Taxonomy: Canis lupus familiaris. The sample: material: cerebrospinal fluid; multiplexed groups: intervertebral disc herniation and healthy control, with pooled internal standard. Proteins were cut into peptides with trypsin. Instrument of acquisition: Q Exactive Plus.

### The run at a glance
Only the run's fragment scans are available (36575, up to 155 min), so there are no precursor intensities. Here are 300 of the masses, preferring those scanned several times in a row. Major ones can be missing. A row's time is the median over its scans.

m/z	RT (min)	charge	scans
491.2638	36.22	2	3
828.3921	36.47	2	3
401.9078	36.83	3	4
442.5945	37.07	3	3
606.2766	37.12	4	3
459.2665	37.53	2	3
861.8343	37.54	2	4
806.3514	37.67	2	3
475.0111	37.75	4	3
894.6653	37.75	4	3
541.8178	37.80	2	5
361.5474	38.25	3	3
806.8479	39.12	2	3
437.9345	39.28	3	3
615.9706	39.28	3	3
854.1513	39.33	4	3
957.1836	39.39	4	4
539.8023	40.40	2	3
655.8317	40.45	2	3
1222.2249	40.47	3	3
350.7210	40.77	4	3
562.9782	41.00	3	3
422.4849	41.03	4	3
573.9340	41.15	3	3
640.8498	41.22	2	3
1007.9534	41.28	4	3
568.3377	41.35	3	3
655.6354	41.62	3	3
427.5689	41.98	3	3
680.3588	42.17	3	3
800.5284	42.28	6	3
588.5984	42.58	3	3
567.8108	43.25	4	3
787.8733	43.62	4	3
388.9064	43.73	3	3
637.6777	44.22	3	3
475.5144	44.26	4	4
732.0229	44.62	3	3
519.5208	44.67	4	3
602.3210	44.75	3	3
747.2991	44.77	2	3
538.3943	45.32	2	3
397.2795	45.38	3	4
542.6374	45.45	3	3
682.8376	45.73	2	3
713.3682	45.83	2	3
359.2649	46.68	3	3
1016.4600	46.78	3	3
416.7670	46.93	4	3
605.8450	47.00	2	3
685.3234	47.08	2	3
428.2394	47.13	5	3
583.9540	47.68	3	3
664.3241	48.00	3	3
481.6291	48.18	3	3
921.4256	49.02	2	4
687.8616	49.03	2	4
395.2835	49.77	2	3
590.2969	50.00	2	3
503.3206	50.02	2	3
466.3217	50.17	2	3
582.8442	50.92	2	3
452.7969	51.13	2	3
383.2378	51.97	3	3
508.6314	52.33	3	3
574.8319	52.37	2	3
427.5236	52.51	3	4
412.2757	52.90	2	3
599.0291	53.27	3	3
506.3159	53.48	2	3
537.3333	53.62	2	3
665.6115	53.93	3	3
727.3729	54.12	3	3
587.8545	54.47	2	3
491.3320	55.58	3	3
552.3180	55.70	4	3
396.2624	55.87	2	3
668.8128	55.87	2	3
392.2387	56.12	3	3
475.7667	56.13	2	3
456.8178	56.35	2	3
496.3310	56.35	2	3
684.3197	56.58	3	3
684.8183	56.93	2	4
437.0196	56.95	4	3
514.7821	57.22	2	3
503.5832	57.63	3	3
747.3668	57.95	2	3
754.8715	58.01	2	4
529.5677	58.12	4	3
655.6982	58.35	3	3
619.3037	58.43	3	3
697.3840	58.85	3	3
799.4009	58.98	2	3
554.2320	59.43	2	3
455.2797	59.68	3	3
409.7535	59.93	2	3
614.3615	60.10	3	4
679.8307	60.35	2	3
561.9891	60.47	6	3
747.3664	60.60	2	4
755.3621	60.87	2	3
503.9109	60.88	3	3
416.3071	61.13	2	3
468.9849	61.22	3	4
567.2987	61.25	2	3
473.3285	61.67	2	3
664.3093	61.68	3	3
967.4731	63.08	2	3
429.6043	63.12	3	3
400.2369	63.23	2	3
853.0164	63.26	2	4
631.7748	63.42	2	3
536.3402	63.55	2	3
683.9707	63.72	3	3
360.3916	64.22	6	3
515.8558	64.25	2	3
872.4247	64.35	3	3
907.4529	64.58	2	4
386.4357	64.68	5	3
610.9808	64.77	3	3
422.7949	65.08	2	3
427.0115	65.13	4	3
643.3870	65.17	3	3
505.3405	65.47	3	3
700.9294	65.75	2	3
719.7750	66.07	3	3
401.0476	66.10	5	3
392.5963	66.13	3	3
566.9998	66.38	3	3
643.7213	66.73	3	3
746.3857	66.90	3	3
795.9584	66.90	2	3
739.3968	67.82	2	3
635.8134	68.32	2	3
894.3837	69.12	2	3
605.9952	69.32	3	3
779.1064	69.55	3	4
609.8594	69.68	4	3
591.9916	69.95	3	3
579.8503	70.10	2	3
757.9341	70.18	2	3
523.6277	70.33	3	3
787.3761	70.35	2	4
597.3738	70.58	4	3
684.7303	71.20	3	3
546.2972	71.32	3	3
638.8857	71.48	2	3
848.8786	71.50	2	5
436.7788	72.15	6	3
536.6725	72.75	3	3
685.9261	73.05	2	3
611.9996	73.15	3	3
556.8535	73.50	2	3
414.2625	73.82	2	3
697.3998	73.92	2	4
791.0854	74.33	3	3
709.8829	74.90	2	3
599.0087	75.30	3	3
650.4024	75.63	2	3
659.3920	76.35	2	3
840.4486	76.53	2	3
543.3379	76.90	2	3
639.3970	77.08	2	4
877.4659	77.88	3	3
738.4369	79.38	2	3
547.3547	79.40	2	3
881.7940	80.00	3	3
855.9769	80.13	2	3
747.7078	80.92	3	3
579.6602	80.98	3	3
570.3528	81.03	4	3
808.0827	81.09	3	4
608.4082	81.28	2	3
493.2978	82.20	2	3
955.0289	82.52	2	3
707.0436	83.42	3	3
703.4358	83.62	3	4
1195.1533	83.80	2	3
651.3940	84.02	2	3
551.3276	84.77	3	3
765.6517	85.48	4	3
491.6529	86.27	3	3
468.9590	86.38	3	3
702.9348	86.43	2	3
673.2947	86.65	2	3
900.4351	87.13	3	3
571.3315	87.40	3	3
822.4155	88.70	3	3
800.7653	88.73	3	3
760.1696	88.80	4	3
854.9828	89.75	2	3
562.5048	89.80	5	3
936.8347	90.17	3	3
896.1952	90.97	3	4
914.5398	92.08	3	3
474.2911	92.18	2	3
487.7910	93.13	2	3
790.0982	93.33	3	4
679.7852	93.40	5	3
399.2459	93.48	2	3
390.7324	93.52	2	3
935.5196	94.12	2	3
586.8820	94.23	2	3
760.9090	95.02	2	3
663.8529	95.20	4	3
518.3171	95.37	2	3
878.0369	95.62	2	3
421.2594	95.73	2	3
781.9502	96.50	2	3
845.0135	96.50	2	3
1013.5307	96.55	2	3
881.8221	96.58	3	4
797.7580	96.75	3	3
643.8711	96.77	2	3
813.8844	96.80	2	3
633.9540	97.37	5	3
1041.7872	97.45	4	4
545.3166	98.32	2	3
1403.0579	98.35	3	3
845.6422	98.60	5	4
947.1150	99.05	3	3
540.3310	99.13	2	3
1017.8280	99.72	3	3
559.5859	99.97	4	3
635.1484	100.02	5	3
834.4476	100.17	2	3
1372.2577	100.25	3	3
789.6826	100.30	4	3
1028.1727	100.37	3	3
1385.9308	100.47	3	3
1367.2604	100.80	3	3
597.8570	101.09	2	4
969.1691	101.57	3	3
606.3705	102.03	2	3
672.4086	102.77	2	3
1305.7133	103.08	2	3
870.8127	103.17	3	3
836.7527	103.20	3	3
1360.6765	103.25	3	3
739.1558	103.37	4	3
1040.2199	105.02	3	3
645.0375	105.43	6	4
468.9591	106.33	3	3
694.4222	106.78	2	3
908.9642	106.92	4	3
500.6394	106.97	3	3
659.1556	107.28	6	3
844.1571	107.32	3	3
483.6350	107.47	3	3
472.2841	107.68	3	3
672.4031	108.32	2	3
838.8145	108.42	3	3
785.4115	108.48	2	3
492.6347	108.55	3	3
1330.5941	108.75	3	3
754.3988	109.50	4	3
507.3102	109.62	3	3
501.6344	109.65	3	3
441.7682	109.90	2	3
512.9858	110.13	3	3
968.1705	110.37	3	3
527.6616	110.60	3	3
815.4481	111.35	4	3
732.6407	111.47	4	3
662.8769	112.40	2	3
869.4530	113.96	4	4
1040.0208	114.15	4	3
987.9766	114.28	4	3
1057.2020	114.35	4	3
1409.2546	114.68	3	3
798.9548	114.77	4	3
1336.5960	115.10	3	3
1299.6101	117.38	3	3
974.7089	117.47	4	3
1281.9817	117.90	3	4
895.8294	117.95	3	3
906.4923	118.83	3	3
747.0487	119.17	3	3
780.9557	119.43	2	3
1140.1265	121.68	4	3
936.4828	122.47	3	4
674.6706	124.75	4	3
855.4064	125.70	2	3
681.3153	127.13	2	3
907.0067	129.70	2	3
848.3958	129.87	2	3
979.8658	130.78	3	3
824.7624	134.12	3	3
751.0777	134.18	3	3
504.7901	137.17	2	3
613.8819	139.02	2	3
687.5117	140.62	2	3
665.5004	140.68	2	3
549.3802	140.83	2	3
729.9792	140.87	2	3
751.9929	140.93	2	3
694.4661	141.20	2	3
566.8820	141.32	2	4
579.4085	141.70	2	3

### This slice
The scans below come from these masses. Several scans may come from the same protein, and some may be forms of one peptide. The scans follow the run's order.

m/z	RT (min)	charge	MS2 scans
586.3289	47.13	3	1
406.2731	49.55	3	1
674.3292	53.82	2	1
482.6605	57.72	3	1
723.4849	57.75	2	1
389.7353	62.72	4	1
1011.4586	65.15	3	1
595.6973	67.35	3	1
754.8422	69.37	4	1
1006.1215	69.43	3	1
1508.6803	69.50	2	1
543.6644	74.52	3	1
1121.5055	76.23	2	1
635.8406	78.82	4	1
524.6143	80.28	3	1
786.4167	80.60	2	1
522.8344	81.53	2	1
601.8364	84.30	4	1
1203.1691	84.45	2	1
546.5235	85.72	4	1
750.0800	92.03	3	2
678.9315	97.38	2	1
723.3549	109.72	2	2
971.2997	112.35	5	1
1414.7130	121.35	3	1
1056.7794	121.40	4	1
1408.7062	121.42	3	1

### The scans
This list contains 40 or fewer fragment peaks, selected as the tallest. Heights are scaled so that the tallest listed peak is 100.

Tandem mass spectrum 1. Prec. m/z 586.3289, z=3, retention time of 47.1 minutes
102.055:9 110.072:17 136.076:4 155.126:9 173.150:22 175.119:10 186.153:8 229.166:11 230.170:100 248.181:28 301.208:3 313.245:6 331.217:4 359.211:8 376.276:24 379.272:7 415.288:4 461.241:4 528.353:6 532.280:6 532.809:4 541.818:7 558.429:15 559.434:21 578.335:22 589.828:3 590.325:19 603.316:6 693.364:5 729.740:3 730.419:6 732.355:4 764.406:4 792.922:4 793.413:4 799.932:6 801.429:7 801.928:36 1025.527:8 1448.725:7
Ranked matches:
1. [+229.1629]-EANYK[+229.1629]N[+0.9840]SDK[+229.1629] [98%]
Source protein: Serum amyloid A protein (SAA1, P19708)
Fragment ions:
y1	376.276
y3	578.335
y4	693.364
b1	359.211
b5++	532.809
b6++	590.325
a1	331.217
imm E	102.055
imm Y	136.076
tag ion	230.170

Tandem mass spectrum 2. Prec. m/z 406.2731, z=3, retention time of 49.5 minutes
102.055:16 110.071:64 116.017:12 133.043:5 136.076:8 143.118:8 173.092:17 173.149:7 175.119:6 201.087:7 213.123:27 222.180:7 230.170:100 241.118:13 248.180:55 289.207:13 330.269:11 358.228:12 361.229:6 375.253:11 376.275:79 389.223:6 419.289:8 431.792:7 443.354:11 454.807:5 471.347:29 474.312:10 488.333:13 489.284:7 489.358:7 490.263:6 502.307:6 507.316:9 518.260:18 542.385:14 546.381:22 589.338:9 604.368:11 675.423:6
Ranked matches:
1. K[+229.1629]LAEGLK[+229.1629] [80%]
2. [+229.1629]-KLAEGLK[+229.1629] [10%]
3. something unlisted [10%]
Source protein: Vitamin D-binding protein (GC, A0A8P0TJY2)
Fragment ions, assuming the first:
y1	376.275
y2	489.358
y3	546.381
y4	675.423
b2	471.347
b3	542.385
a1	330.269
a2	443.354
imm E	102.055
tag ion	230.170

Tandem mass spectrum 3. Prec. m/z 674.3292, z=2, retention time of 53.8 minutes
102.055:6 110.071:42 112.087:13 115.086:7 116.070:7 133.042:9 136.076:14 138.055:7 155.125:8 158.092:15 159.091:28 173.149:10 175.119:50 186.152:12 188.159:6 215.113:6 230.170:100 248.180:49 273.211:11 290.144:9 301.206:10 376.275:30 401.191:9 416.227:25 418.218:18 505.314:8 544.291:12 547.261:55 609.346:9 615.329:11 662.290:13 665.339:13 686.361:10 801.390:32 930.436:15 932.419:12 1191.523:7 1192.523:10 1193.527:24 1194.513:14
Ranked matches:
1. [+229.1629]-ADQAAN[+0.9840]EWGR [99%]
Source protein: Serum amyloid A protein (SAA1, P19708)
Fragment ions:
y1	175.119
y3	418.218
y4	547.261
y5	662.290
y8	932.419
b1	301.206
b3	544.291
b4	615.329
b5	686.361
b6	801.390
b7	930.436
y1-NH3	158.092
y2-NH3	215.113
y3-NH3	401.191
a1	273.211
imm E	102.055
imm R-NH3	112.087
imm W	159.091
tag ion	230.170

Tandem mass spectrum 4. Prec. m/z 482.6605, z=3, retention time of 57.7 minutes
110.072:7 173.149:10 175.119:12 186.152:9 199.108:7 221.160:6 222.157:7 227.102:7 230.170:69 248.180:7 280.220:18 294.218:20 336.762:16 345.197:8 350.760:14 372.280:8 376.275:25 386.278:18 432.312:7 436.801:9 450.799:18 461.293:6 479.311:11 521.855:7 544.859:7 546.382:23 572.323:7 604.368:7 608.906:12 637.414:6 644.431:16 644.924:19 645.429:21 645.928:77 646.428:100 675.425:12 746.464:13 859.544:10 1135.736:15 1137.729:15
Ranked matches:
1. [+229.1629]-K[+229.1629]LAEGLK[+229.1629] [99%]
Source protein: Vitamin D-binding protein (GC, A0A8P0TJY2)
Fragment ions:
y1	376.275
y3	546.382
y4	675.425
y5	746.464
y6	859.544
b1++	294.218
b2++	350.760
b3++	386.278
b4++	450.799
b5++	479.311
tag ion	230.170

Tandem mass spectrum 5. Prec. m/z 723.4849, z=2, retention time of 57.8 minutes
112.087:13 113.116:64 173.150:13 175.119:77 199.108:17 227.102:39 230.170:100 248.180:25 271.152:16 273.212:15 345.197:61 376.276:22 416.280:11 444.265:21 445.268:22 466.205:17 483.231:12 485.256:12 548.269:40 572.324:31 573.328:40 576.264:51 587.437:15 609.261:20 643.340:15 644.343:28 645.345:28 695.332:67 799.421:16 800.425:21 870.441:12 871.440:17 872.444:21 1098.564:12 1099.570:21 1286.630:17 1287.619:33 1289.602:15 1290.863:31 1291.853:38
Ranked matches:
1. [+229.1629]-K[+229.1629]LAEGLK[+229.1629] [90%]
Source protein: Vitamin D-binding protein (GC, A0A8P0TJY2)
Fragment ions:
y1	376.276
b1	587.437
tag ion	230.170

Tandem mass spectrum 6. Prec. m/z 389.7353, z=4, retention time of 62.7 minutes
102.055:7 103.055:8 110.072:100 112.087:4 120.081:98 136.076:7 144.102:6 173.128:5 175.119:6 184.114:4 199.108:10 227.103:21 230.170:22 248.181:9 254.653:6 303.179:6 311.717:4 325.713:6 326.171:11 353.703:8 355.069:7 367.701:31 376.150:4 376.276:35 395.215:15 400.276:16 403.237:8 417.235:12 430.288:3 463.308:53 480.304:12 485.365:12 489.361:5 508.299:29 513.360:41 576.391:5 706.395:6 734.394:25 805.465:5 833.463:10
Ranked matches:
1. RTHLPEVFLSK[+229.1629] [99%]
Source protein: Vitamin D-binding protein (GC, A0A8P0TJY2)
Fragment ions:
y1	376.276
y2	463.308
y3	576.391
b3	395.215
b4	508.299
b4++	254.653
b5++	303.179
b6	734.394
b6++	367.701
b7	833.463
b7++	417.235
a4	480.304
a6	706.395
a7	805.465
int. PE-CO	199.108
int. PE	227.103
int. PEV	326.171
imm E	102.055
imm H	110.072
imm R-NH3	112.087
imm F	120.081
tag ion	230.170

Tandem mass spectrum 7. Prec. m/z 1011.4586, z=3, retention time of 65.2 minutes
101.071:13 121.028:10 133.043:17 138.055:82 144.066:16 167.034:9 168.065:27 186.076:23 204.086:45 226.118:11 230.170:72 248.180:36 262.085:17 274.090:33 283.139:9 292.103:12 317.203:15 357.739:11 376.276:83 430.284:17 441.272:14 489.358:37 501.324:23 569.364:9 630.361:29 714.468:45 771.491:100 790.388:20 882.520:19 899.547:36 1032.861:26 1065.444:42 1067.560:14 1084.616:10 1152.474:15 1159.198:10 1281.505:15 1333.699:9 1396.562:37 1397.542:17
Ranked matches:
1. [+229.1629]-SLAEC[+57.0215]C[+57.0215]DSEDSTGC[+57.0215]M[+15.9949]NAQGPQLK[+229.1629] [99%]
Source protein: Vitamin D-binding protein (GC, A0A8P0TJY2)
Fragment ions:
y1	376.276
y2	489.358
y4	714.468
y4++	357.739
y5	771.491
y6	899.547
y8	1084.616
b1	317.203
b2	430.284
b3	501.324
b4	630.361
b5	790.388
b7	1065.444
b8	1152.474
b9	1281.505
b10	1396.562
y6-NH3	882.520
int. PQ	226.118
int. M[+15.9949]N	262.085
int. QGP	283.139
imm Q	101.071
imm C(cam)	133.043
tag ion	230.170

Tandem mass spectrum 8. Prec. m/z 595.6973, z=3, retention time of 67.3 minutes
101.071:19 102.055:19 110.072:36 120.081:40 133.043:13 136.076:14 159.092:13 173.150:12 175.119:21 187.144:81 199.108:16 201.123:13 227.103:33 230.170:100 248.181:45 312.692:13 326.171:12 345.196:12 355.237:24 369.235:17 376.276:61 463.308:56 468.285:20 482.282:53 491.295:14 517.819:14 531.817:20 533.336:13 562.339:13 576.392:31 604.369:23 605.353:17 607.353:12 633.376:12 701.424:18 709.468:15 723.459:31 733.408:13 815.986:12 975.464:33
Against scan 6, this peptide measures about 229.16 Da heavier. Shared peaks include scan 6's y1, y2 and y3. Moved by the same mass, divided by the ion's charge: scan 6's b4++ to 369.235, b6++ to 482.282, b7++ to 531.817.
Ranked matches:
1. [+229.1629]-RTHLPEVFLSK[+229.1629] [99%]
Source protein: Vitamin D-binding protein (GC, A0A8P0TJY2)
Fragment ions:
y1	376.276
y2	463.308
y3	576.392
y4	723.459
b3++	312.692
b4++	369.235
b6++	482.282
b7++	531.817
b8++	605.353
b3-NH3	607.353
int. PEV	326.171
imm E	102.055
imm H	110.072
imm F	120.081
tag ion	230.170

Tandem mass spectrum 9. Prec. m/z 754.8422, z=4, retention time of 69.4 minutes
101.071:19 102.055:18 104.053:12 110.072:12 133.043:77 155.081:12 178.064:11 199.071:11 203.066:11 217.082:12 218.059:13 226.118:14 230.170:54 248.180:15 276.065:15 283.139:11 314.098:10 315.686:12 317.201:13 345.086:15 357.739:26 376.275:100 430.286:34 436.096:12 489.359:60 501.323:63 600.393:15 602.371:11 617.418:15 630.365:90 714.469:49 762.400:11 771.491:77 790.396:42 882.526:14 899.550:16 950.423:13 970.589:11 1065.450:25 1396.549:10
Against scan 7, this peptide measures about 16.01 Da lighter. Shared peaks include that scan's b7, b10, y1, y2, y4, y4++, y5 and y6.
Ranked matches:
1. [+229.1629]-SLAEC[+57.0215]C[+57.0215]DSEDSTGC[+57.0215]MNAQGPQLK[+229.1629] [99%]
Source protein: Vitamin D-binding protein (GC, A0A8P0TJY2)
Fragment ions:
y1	376.275
y2	489.359
y3	617.418
y4	714.469
y4++	357.739
y5	771.491
y6	899.550
y7	970.589
b1	317.201
b2	430.286
b3	501.323
b4	630.365
b5	790.396
b6	950.423
b7	1065.450
b10	1396.549
y3-NH3	600.393
y6-NH3	882.526
a4	602.371
a5	762.400
int. GP	155.081
int. SE-H2O	199.071
int. DS	203.066
int. SE	217.082
int. GC[+57.0215]	218.059
int. PQ	226.118
int. C[+57.0215]D	276.065
int. QGP	283.139
int. C[+57.0215]C[+57.0215]D	436.096
imm Q	101.071
imm E	102.055
imm M	104.053
imm C(cam)	133.043
tag ion	230.170

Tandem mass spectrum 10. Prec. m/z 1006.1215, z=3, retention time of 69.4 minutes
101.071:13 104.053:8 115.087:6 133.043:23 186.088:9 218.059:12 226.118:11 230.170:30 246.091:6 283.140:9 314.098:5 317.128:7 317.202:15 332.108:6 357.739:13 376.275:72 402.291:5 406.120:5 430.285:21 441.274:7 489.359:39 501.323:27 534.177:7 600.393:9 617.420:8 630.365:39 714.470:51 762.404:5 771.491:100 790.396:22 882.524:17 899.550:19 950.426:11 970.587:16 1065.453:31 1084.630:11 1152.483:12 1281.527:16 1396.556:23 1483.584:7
The same neutral mass as scan 9, at another charge and at about the same time. Shared peaks include scan 9's y1, y2, y3, y4, y4++, y5, y6 and y7.
Ranked matches:
1. [+229.1629]-SLAEC[+57.0215]C[+57.0215]DSEDSTGC[+57.0215]MNAQGPQLK[+229.1629] [99%]
Source protein: Vitamin D-binding protein (GC, A0A8P0TJY2)
Fragment ions:
y1	376.275
y2	489.359
y3	617.420
y4	714.470
y4++	357.739
y5	771.491
y6	899.550
y7	970.587
y8	1084.630
b1	317.202
b2	430.285
b3	501.323
b4	630.365
b5	790.396
b6	950.426
b7	1065.453
b8	1152.483
b9	1281.527
b10	1396.556
b11	1483.584
y3-NH3	600.393
y6-NH3	882.524
a2	402.291
a5	762.404
int. NA	186.088
int. GC[+57.0215]	218.059
int. PQ	226.118
int. MN	246.091
int. QGP	283.140
int. DSE-H2O	314.098
int. MNA	317.128
int. DSE	332.108
int. C[+57.0215]MN	406.120
imm Q	101.071
imm M	104.053
imm C(cam)	133.043
tag ion	230.170

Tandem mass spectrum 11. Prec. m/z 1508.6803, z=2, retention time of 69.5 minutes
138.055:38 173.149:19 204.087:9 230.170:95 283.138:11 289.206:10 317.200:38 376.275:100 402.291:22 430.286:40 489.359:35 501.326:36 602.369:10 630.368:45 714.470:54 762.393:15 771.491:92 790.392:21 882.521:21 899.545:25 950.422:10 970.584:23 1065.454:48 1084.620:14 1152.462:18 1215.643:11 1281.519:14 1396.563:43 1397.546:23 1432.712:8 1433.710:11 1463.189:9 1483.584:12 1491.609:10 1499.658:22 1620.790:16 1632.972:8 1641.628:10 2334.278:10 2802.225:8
The same neutral mass as scan 10, at another charge and at about the same time. The peaks in common include scan 10's b11, y1, y2, y4, y5, y6, y7 and y8.
Ranked matches:
1. [+229.1629]-SLAEC[+57.0215]C[+57.0215]DSEDSTGC[+57.0215]MNAQGPQLK[+229.1629] [99%]
Source protein: Vitamin D-binding protein (GC, A0A8P0TJY2)
Fragment ions:
y1	376.275
y2	489.359
y4	714.470
y5	771.491
y6	899.545
y7	970.584
y8	1084.620
y11	1432.712
y13	1620.790
b1	317.200
b2	430.286
b3	501.326
b4	630.368
b5	790.392
b6	950.422
b7	1065.454
b9	1281.519
b10	1396.563
b11	1483.584
b13	1641.628
y6-NH3	882.521
a1	289.206
a2	402.291
a4	602.369
parent-H2O++	1499.658
int. QGP	283.138
tag ion	230.170
y11 isotope	1433.710

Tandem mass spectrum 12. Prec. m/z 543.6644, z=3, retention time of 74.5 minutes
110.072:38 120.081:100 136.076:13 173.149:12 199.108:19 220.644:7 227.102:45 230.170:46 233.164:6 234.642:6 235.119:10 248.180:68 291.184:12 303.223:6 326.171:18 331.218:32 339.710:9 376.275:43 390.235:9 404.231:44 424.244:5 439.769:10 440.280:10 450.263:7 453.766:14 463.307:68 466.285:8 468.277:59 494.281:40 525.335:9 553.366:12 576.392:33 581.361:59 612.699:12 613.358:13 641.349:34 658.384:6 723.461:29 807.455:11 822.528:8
Compared with scan 6, the neutral mass is about 73.06 Da heavier. The peaks in common include that scan's y1, y2 and y3. Moved by the same mass, divided by the ion's charge: that scan's b3 to 468.277 (b2 here), b4 to 581.361 (b3 here), b4++ to 291.184 (b3++ here), b5++ to 339.710 (b4++ here), b6 to 807.455 (b5 here).
Ranked matches:
1. [+229.1629]-THLPEVFLSK[+229.1629] [99%]
Source protein: Vitamin D-binding protein (GC, A0A8P0TJY2)
Fragment ions:
y1	376.275
y2	463.307
y3	576.392
y4	723.461
y5	822.528
b1	331.218
b2	468.277
b2++	234.642
b3	581.361
b3++	291.184
b4++	339.710
b5	807.455
b5++	404.231
b6++	453.766
b2-H2O	450.263
a1	303.223
a2	440.280
a3	553.366
int. PE-CO	199.108
int. PE	227.102
int. PEV	326.171
imm H	110.072
imm F	120.081
tag ion	230.170

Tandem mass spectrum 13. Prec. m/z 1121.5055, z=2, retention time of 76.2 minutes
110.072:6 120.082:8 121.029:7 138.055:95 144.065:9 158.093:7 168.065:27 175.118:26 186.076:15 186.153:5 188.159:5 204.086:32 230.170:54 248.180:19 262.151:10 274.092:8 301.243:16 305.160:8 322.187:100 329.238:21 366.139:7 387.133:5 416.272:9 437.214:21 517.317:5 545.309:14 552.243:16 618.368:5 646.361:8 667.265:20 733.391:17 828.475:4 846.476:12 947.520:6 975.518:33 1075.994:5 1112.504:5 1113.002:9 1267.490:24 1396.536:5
Ranked matches:
1. [+229.1629]-VSETSLEPC[+57.0215]EVDDDDFR [99%]
Source protein: Monocyte differentiation antigen CD14 (CD14, A0A8C0RD82)
Fragment ions:
y1	175.118
y2	322.187
y3	437.214
y4	552.243
y5	667.265
y10	1267.490
y11	1396.536
b1	329.238
b2	416.272
b3	545.309
b4	646.361
b5	733.391
b6	846.476
b7	975.518
y1-NH3	158.093
y2-NH3	305.160
a1	301.243
a3	517.317
a4	618.368
a7	947.520
parent-H2O++	1112.504
parent-NH3++	1113.002
int. EPC[+57.0215]	387.133
imm F	120.082
tag ion	230.170

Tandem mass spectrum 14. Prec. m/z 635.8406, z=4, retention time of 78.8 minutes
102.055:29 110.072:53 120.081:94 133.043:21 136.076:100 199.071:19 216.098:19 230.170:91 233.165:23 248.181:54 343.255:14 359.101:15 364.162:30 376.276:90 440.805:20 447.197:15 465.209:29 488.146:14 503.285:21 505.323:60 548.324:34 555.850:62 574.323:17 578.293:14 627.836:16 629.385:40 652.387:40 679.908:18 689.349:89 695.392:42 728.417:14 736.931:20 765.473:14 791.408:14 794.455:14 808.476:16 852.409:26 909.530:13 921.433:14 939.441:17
Ranked matches:
1. [+229.1629]-LC[+57.0215]ADYSENTFTEFK[+229.1629]K[+229.1629] [99%]
Source protein: Vitamin D-binding protein (GC, A0A8P0TJY2)
Fragment ions:
y1	376.276
y3++	440.805
y4++	505.323
y5++	555.850
y6++	629.385
y7++	679.908
y8++	736.931
b1	343.255
b2	503.285
b3	574.323
b4	689.349
b5	852.409
b6	939.441
y8-NH3++	728.417
b6-H2O	921.433
int. NT	216.098
imm E	102.055
imm F	120.081
imm C(cam)	133.043
imm Y	136.076
tag ion	230.170

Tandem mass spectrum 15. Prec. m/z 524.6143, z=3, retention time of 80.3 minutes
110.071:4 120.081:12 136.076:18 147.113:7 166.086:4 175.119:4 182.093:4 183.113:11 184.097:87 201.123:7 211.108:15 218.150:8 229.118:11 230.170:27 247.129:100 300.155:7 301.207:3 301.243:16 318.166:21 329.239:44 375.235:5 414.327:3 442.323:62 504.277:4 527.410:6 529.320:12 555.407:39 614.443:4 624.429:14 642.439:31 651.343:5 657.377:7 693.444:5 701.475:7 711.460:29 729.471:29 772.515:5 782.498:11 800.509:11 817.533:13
Ranked matches:
1. [+229.1629]-AIDQYTFELSR [90%]
Source protein: Vitamin D-binding protein (GC, A0A8P0TJY2)
Fragment ions:
y1	175.119
y3	375.235
y4	504.277
y5	651.343
b1	301.207
b3	529.320
b4	657.377
imm F	120.081
imm Y	136.076
tag ion	230.170

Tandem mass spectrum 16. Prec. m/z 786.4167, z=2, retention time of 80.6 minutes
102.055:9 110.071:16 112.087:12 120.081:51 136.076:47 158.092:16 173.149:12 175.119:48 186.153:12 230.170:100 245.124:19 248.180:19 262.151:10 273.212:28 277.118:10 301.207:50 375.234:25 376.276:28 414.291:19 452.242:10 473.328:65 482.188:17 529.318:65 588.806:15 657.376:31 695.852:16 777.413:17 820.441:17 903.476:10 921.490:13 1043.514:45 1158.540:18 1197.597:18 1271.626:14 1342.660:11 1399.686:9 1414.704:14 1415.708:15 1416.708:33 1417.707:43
The same neutral mass as scan 15, in a different charge state and at about the same time. Recurring here: scan 15's b1, b3, b4, y1 and y3.
Ranked matches:
1. [+229.1629]-AIDQYTFELSR [99%]
Source protein: Vitamin D-binding protein (GC, A0A8P0TJY2)
Fragment ions:
y1	175.119
y2	262.151
y3	375.234
y8	1043.514
y9	1158.540
y10	1271.626
b1	301.207
b2	414.291
b3	529.318
b4	657.376
b5	820.441
b6	921.490
b8	1197.597
y1-NH3	158.092
y2-NH3	245.124
b6-H2O	903.476
a1	273.212
parent-H2O++	777.413
int. FE	277.118
imm E	102.055
imm R-NH3	112.087
imm F	120.081
imm Y	136.076
tag ion	230.170

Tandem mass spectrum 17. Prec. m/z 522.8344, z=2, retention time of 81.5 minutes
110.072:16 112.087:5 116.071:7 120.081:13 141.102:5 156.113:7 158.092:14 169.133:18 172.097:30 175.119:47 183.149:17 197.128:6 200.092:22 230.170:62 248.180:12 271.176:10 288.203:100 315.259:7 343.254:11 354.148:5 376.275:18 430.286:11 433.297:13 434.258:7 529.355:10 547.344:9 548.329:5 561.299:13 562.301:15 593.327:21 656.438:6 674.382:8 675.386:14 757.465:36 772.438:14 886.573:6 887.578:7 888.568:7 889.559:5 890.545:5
Ranked matches:
1. [+229.1629]-LSVLDLR [98%]
Source protein: Monocyte differentiation antigen CD14 (CD14, A0A8C0RD82)
Fragment ions:
y1	175.119
y2	288.203
b1	343.254
b2	430.286
b3	529.355
b5	757.465
y1-NH3	158.092
y2-NH3	271.176
a1	315.259
imm R-NH3	112.087
tag ion	230.170

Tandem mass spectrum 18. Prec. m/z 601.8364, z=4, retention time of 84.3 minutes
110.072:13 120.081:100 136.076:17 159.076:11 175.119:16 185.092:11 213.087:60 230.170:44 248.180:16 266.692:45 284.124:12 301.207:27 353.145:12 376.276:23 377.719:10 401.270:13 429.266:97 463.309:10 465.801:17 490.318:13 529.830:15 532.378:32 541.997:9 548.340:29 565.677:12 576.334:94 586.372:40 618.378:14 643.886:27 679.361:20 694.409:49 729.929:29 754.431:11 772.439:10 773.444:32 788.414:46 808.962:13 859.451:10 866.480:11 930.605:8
Ranked matches:
1. [+229.1629]-AQFPDASATDLQGLIDK[+229.1629]R [99%]
Source protein: Vitamin D-binding protein (GC, A0A8P0TJY2)
Fragment ions:
y1	175.119
y2	532.378
y2++	266.692
y6++	465.801
y7++	529.830
y8++	586.372
y9++	643.886
y10++	694.409
y11++	729.929
y12++	773.444
y13++	808.962
y14++	866.480
b1	301.207
b2	429.266
b3	576.334
b5	788.414
b6	859.451
a2	401.270
a3	548.340
int. AS	159.076
int. PD-CO	185.092
int. PD	213.087
int. PDA	284.124
imm F	120.081
tag ion	230.170

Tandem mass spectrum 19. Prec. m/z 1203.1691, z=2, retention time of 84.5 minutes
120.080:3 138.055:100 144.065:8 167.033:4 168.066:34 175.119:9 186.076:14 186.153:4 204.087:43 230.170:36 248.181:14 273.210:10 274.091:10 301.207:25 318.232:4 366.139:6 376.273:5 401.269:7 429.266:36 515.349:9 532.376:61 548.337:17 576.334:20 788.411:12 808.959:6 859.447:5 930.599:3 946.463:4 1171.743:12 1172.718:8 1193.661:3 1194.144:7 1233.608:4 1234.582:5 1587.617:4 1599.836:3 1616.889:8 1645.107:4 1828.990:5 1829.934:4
Ranked matches:
1. [+229.1629]-AQFPDASATDLQGLIDK[+229.1629]R at M+1 [99%]
Source protein: Vitamin D-binding protein (GC, A0A8P0TJY2)
Fragment ions:
y1	175.119
y2	532.376
y6	930.599
y8	1171.743
y13++	808.959
y15	1828.990
b1	301.207
b2	429.266
b3	576.334
b5	788.411
b6	859.447
b10	1233.608
y2-NH3	515.349
a1	273.210
a2	401.269
a3	548.337
parent-H2O++	1193.661
parent-NH3++	1194.144
imm F	120.080
tag ion	230.170

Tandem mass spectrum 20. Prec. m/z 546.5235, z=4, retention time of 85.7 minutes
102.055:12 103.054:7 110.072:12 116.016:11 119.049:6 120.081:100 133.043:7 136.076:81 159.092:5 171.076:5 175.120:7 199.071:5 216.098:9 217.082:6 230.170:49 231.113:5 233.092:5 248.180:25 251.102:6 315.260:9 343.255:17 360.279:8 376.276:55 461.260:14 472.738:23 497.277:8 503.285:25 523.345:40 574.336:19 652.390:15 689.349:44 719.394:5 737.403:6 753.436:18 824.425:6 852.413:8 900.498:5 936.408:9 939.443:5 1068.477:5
Relative to scan 14, this peptide measures about 357.27 Da lighter. The peaks in common include that scan's b1, b2, b4, b5, b6 and y1.
Ranked matches:
1. [+229.1629]-LC[+57.0215]ADYSENTFTEFK[+229.1629] [99%]
Source protein: Vitamin D-binding protein (GC, A0A8P0TJY2)
Fragment ions:
y1	376.276
y2	523.345
y3	652.390
y4	753.436
y5	900.498
b1	343.255
b2	503.285
b4	689.349
b5	852.413
b6	939.443
b7	1068.477
a1	315.260
int. SE-H2O	199.071
int. NT	216.098
int. SE	217.082
int. YS-H2O	233.092
int. YS	251.102
imm E	102.055
imm F	120.081
imm C(cam)	133.043
imm Y	136.076
tag ion	230.170

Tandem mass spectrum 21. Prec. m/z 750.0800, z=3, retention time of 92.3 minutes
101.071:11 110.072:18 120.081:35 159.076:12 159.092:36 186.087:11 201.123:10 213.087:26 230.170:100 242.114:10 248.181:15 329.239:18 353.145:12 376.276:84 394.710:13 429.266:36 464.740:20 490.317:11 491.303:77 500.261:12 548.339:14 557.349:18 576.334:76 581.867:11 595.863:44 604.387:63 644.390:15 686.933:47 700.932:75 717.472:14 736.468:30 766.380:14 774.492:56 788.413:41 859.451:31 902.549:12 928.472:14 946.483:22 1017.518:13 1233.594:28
Relative to scan 18, the neutral mass is about 156.10 Da lighter. The peaks in common include scan 18's b2, b3, b5 and b6. Moved by the same mass: that scan's y2 to 376.276 (y1 here).
Ranked matches:
1. [+229.1629]-AQFPDASATDLQGLIDK[+229.1629] [99%]
Source protein: Vitamin D-binding protein (GC, A0A8P0TJY2)
Fragment ions:
y1	376.276
y2	491.303
y3	604.387
y4	717.472
y5	774.492
y6	902.549
b2	429.266
b3	576.334
b5	788.413
b6	859.451
b7	946.483
b8	1017.518
b10	1233.594
b7-H2O	928.472
a3	548.339
int. AS	159.076
int. QG	186.087
int. PD	213.087
imm Q	101.071
imm F	120.081
tag ion	230.170

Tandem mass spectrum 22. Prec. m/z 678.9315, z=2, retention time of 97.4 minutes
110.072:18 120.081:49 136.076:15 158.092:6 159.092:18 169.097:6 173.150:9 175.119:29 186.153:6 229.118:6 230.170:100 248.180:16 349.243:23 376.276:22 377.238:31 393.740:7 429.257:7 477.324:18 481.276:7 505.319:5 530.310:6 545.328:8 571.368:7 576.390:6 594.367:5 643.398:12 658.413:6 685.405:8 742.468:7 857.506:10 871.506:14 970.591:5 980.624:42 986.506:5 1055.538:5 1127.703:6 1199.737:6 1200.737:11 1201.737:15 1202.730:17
Ranked matches:
1. [+229.1629]-FPALQALVLR [99%]
Source protein: Monocyte differentiation antigen CD14 (CD14, A0A8C0RD82)
Fragment ions:
y1	175.119
y9	980.624
b1	377.238
b3	545.328
b4	658.413
b6	857.506
b7	970.591
y1-NH3	158.092
a1	349.243
int. PALQA	481.276
imm F	120.081
tag ion	230.170

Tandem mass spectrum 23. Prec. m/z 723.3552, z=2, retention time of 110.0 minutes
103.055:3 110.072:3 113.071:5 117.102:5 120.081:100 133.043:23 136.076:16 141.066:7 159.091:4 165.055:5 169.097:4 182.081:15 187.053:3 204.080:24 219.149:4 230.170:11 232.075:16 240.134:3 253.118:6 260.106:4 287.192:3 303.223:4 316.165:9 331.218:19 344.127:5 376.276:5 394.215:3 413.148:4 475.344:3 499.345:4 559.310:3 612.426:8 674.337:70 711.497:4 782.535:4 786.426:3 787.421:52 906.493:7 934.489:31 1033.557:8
Ranked matches:
1. [+229.1629]-TPMDIFVC[+57.0215]AY [99%]
Source protein: Vitamin D-binding protein (GC, A0A8P0TJY2)
Fragment ions:
y1	182.081
y2	253.118
y3	413.148
b1	331.218
b3	559.310
b4	674.337
b5	787.421
b6	934.489
b7	1033.557
a1	303.223
a6	906.493
int. C[+57.0215]A-CO	204.080
int. C[+57.0215]A	232.075
int. VC[+57.0215]	260.106
int. PMD	344.127
imm F	120.081
imm C(cam)	133.043
imm Y	136.076
tag ion	230.170

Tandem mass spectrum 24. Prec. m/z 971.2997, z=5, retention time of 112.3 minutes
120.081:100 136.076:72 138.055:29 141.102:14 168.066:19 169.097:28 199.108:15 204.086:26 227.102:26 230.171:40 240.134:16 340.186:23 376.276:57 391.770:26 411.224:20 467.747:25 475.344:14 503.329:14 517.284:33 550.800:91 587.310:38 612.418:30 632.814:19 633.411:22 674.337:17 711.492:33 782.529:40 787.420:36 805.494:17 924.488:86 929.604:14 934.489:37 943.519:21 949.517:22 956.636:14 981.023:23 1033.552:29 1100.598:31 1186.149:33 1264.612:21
Relative to scan 23, the neutral mass is about 3406.77 Da heavier. Recurring here: scan 23's b4, b5, b6 and b7.
Ranked matches:
1. [+229.1629]-TPMDIFVC[+57.0215]AYFMPAAPTPELPAIELPANADVC[+57.0215]DK[+229.1629]GNTK[+229.1629] [90%]
Source protein: Vitamin D-binding protein (GC, A0A8P0TJY2)
Fragment ions:
y1	376.276
y5++	503.329
y13++	924.488
y14++	981.023
y18++	1186.149
b4	674.337
b5	787.420
b6	934.489
b7	1033.552
b9	1264.612
int. PA-CO	141.102
int. PA	169.097
int. PT	199.108
int. PE	227.102
int. PAA	240.134
int. PEL	340.186
int. ELPA	411.224
imm F	120.081
imm Y	136.076
tag ion	230.171

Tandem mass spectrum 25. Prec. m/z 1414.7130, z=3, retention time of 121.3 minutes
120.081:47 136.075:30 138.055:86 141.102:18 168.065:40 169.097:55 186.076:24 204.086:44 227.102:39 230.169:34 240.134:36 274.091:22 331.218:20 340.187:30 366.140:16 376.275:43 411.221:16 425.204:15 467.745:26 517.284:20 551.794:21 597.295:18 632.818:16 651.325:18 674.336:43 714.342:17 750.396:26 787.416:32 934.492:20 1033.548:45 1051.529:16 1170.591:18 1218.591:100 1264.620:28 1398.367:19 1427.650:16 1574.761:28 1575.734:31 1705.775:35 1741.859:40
Ranked matches:
1. [+229.1629]-TPMDIFVC[+57.0215]AYFM[+15.9949]PAAPTPELPAIELPANADVC[+57.0215]DK[+229.1629] at M+3 [20%]
2. [+229.1629]-TPMDIFVC[+57.0215]AYFMP[+15.9949]AAPTPELPAIELPANADVC[+57.0215]DK[+229.1629] at M+3 [20%]
3. [+229.1629]-TPMDIFVC[+57.0215]AYFMPAAPTP[+15.9949]ELPAIELPANADVC[+57.0215]DK[+229.1629] at M+3 [15%]
4. [+229.1629]-TPMDIFVC[+57.0215]AYFMPAAP[+15.9949]TPELPAIELPANADVC[+57.0215]DK[+229.1629] at M+3 [15%]
5. something unlisted [30%]
Source protein: Vitamin D-binding protein (GC, A0A8P0TJY2), if the peptide is right
Fragment ions, assuming the first:
y1	376.275
y3	651.325
y4	750.396
y9	1218.591
b1	331.218
b4	674.336
b5	787.416
b6	934.492
b7	1033.548
b9	1264.620
b11	1574.761
int. PAA	240.134
int. PEL	340.187
int. ELPA	411.221
int. PTPE	425.204
imm F	120.081
imm Y	136.075
tag ion	230.169

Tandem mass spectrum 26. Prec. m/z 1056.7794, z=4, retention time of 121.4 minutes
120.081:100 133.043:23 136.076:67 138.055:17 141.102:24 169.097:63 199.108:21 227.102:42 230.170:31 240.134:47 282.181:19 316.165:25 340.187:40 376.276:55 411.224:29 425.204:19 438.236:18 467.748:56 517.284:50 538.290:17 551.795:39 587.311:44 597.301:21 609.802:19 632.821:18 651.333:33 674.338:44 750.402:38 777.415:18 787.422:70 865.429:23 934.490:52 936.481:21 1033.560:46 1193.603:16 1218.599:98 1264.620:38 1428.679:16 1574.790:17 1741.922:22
Ranked matches:
1. [+229.1629]-TPMDIFVC[+57.0215]AYFMPAAPTPELPAIELPANADVC[+57.0215]DK[+229.1629] at M+1 [90%]
Source protein: Vitamin D-binding protein (GC, A0A8P0TJY2)
Fragment ions:
y1	376.276
y3	651.333
y4	750.402
y5	865.429
y9	1218.599
y9++	609.802
b4	674.338
b5	787.422
b6	934.490
b7	1033.560
b9	1264.620
int. PA-CO	141.102
int. PA	169.097
int. PT	199.108
int. PE	227.102
int. PAA	240.134
int. LPA	282.181
int. PEL	340.187
int. ELPA	411.224
int. PTPE	425.204
int. PAAPT	438.236
int. PTPEL	538.290
imm F	120.081
imm C(cam)	133.043
imm Y	136.076
tag ion	230.170

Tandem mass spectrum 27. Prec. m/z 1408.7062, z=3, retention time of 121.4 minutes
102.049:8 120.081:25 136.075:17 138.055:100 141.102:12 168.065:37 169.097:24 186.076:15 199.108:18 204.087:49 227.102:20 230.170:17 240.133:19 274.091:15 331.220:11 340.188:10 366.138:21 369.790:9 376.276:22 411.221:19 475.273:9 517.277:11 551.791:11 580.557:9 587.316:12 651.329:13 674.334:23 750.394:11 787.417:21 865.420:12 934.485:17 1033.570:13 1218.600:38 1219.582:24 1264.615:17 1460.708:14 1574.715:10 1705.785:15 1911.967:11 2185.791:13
Ranked matches:
1. [+229.1629]-TPMDIFVC[+57.0215]AYFMPAAPTPELPAIELPANADVC[+57.0215]DK[+229.1629] at M+1 [90%]
Source protein: Vitamin D-binding protein (GC, A0A8P0TJY2)
Fragment ions:
y1	376.276
y3	651.329
y4	750.394
y5	865.420
y9	1218.600
y11	1460.708
b1	331.220
b4	674.334
b5	787.417
b6	934.485
b7	1033.570
b9	1264.615
b12	1705.785
int. PAA	240.133
int. ELPA	411.221
imm F	120.081
imm Y	136.075
tag ion	230.170

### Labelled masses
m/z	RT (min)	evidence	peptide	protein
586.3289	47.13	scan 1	[+229.1629]-EANYK[+229.1629]N[+0.9840]SDK[+229.1629]	SAA1
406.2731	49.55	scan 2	K[+229.1629]LAEGLK[+229.1629] (site uncertain)	Vitamin D-binding protein (A0A8P0TJY2)
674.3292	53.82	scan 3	[+229.1629]-ADQAAN[+0.9840]EWGR	SAA1
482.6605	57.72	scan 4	[+229.1629]-K[+229.1629]LAEGLK[+229.1629]	Vitamin D-binding protein (A0A8P0TJY2)
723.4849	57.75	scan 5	[+229.1629]-K[+229.1629]LAEGLK[+229.1629]	Vitamin D-binding protein (A0A8P0TJY2)
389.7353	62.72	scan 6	RTHLPEVFLSK[+229.1629]	Vitamin D-binding protein (A0A8P0TJY2)
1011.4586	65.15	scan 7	[+229.1629]-SLAEC[+57.0215]C[+57.0215]DSEDSTGC[+57.0215]M[+15.9949]NAQGPQLK[+229.1629]	Vitamin D-binding protein (A0A8P0TJY2)
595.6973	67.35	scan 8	[+229.1629]-RTHLPEVFLSK[+229.1629]	Vitamin D-binding protein (A0A8P0TJY2)
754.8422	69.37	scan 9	[+229.1629]-SLAEC[+57.0215]C[+57.0215]DSEDSTGC[+57.0215]MNAQGPQLK[+229.1629]	Vitamin D-binding protein (A0A8P0TJY2)
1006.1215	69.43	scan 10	[+229.1629]-SLAEC[+57.0215]C[+57.0215]DSEDSTGC[+57.0215]MNAQGPQLK[+229.1629]	Vitamin D-binding protein (A0A8P0TJY2)
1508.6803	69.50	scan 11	[+229.1629]-SLAEC[+57.0215]C[+57.0215]DSEDSTGC[+57.0215]MNAQGPQLK[+229.1629]	Vitamin D-binding protein (A0A8P0TJY2)
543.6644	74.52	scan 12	[+229.1629]-THLPEVFLSK[+229.1629]	Vitamin D-binding protein (A0A8P0TJY2)
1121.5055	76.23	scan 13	[+229.1629]-VSETSLEPC[+57.0215]EVDDDDFR	CD14
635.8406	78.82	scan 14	[+229.1629]-LC[+57.0215]ADYSENTFTEFK[+229.1629]K[+229.1629]	Vitamin D-binding protein (A0A8P0TJY2)
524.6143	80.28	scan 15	[+229.1629]-AIDQYTFELSR	Vitamin D-binding protein (A0A8P0TJY2)
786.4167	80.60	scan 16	[+229.1629]-AIDQYTFELSR	Vitamin D-binding protein (A0A8P0TJY2)
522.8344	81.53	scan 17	[+229.1629]-LSVLDLR	CD14
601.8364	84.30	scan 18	[+229.1629]-AQFPDASATDLQGLIDK[+229.1629]R	Vitamin D-binding protein (A0A8P0TJY2)
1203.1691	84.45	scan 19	[+229.1629]-AQFPDASATDLQGLIDK[+229.1629]R at M+1	Vitamin D-binding protein (A0A8P0TJY2)
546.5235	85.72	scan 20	[+229.1629]-LC[+57.0215]ADYSENTFTEFK[+229.1629]	Vitamin D-binding protein (A0A8P0TJY2)
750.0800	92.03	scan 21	[+229.1629]-AQFPDASATDLQGLIDK[+229.1629]	Vitamin D-binding protein (A0A8P0TJY2)
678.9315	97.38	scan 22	[+229.1629]-FPALQALVLR	CD14
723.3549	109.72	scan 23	[+229.1629]-TPMDIFVC[+57.0215]AY	Vitamin D-binding protein (A0A8P0TJY2)
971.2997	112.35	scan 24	[+229.1629]-TPMDIFVC[+57.0215]AYFMPAAPTPELPAIELPANADVC[+57.0215]DK[+229.1629]GNTK[+229.1629]	Vitamin D-binding protein (A0A8P0TJY2)
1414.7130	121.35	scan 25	[+229.1629]-TPMDIFVC[+57.0215]AYFM[+15.9949]PAAPTPELPAIELPANADVC[+57.0215]DK[+229.1629] at M+3 (only a guess)	Vitamin D-binding protein (A0A8P0TJY2), if the peptide is right
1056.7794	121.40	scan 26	[+229.1629]-TPMDIFVC[+57.0215]AYFMPAAPTPELPAIELPANADVC[+57.0215]DK[+229.1629] at M+1	Vitamin D-binding protein (A0A8P0TJY2)
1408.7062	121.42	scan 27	[+229.1629]-TPMDIFVC[+57.0215]AYFMPAAPTPELPAIELPANADVC[+57.0215]DK[+229.1629] at M+1	Vitamin D-binding protein (A0A8P0TJY2)

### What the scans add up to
- Scans 1 and 3: 2 peptides of Serum amyloid A protein (SAA1, P19708). These scans cover residues 43-51 and 103-112 of its 129 residues.
- Scans 2, 4, 5, 6, 7, 8, 9, 10, 11, 12, 14, 15, 16, 18, 19, 20, 21, 23, 24, 26 and 27: 12 peptides of Vitamin D-binding protein (GC, A0A8P0TJY2). These scans cover residues 321-380, 388-410 and 423-462 of its 491 residues. Scan 25 may belong here too.
- Scans 13, 17 and 22: 3 peptides of Monocyte differentiation antigen CD14 (CD14, A0A8C0RD82). These scans cover residues 18-34, 220-229 and 297-303 of its 373 residues.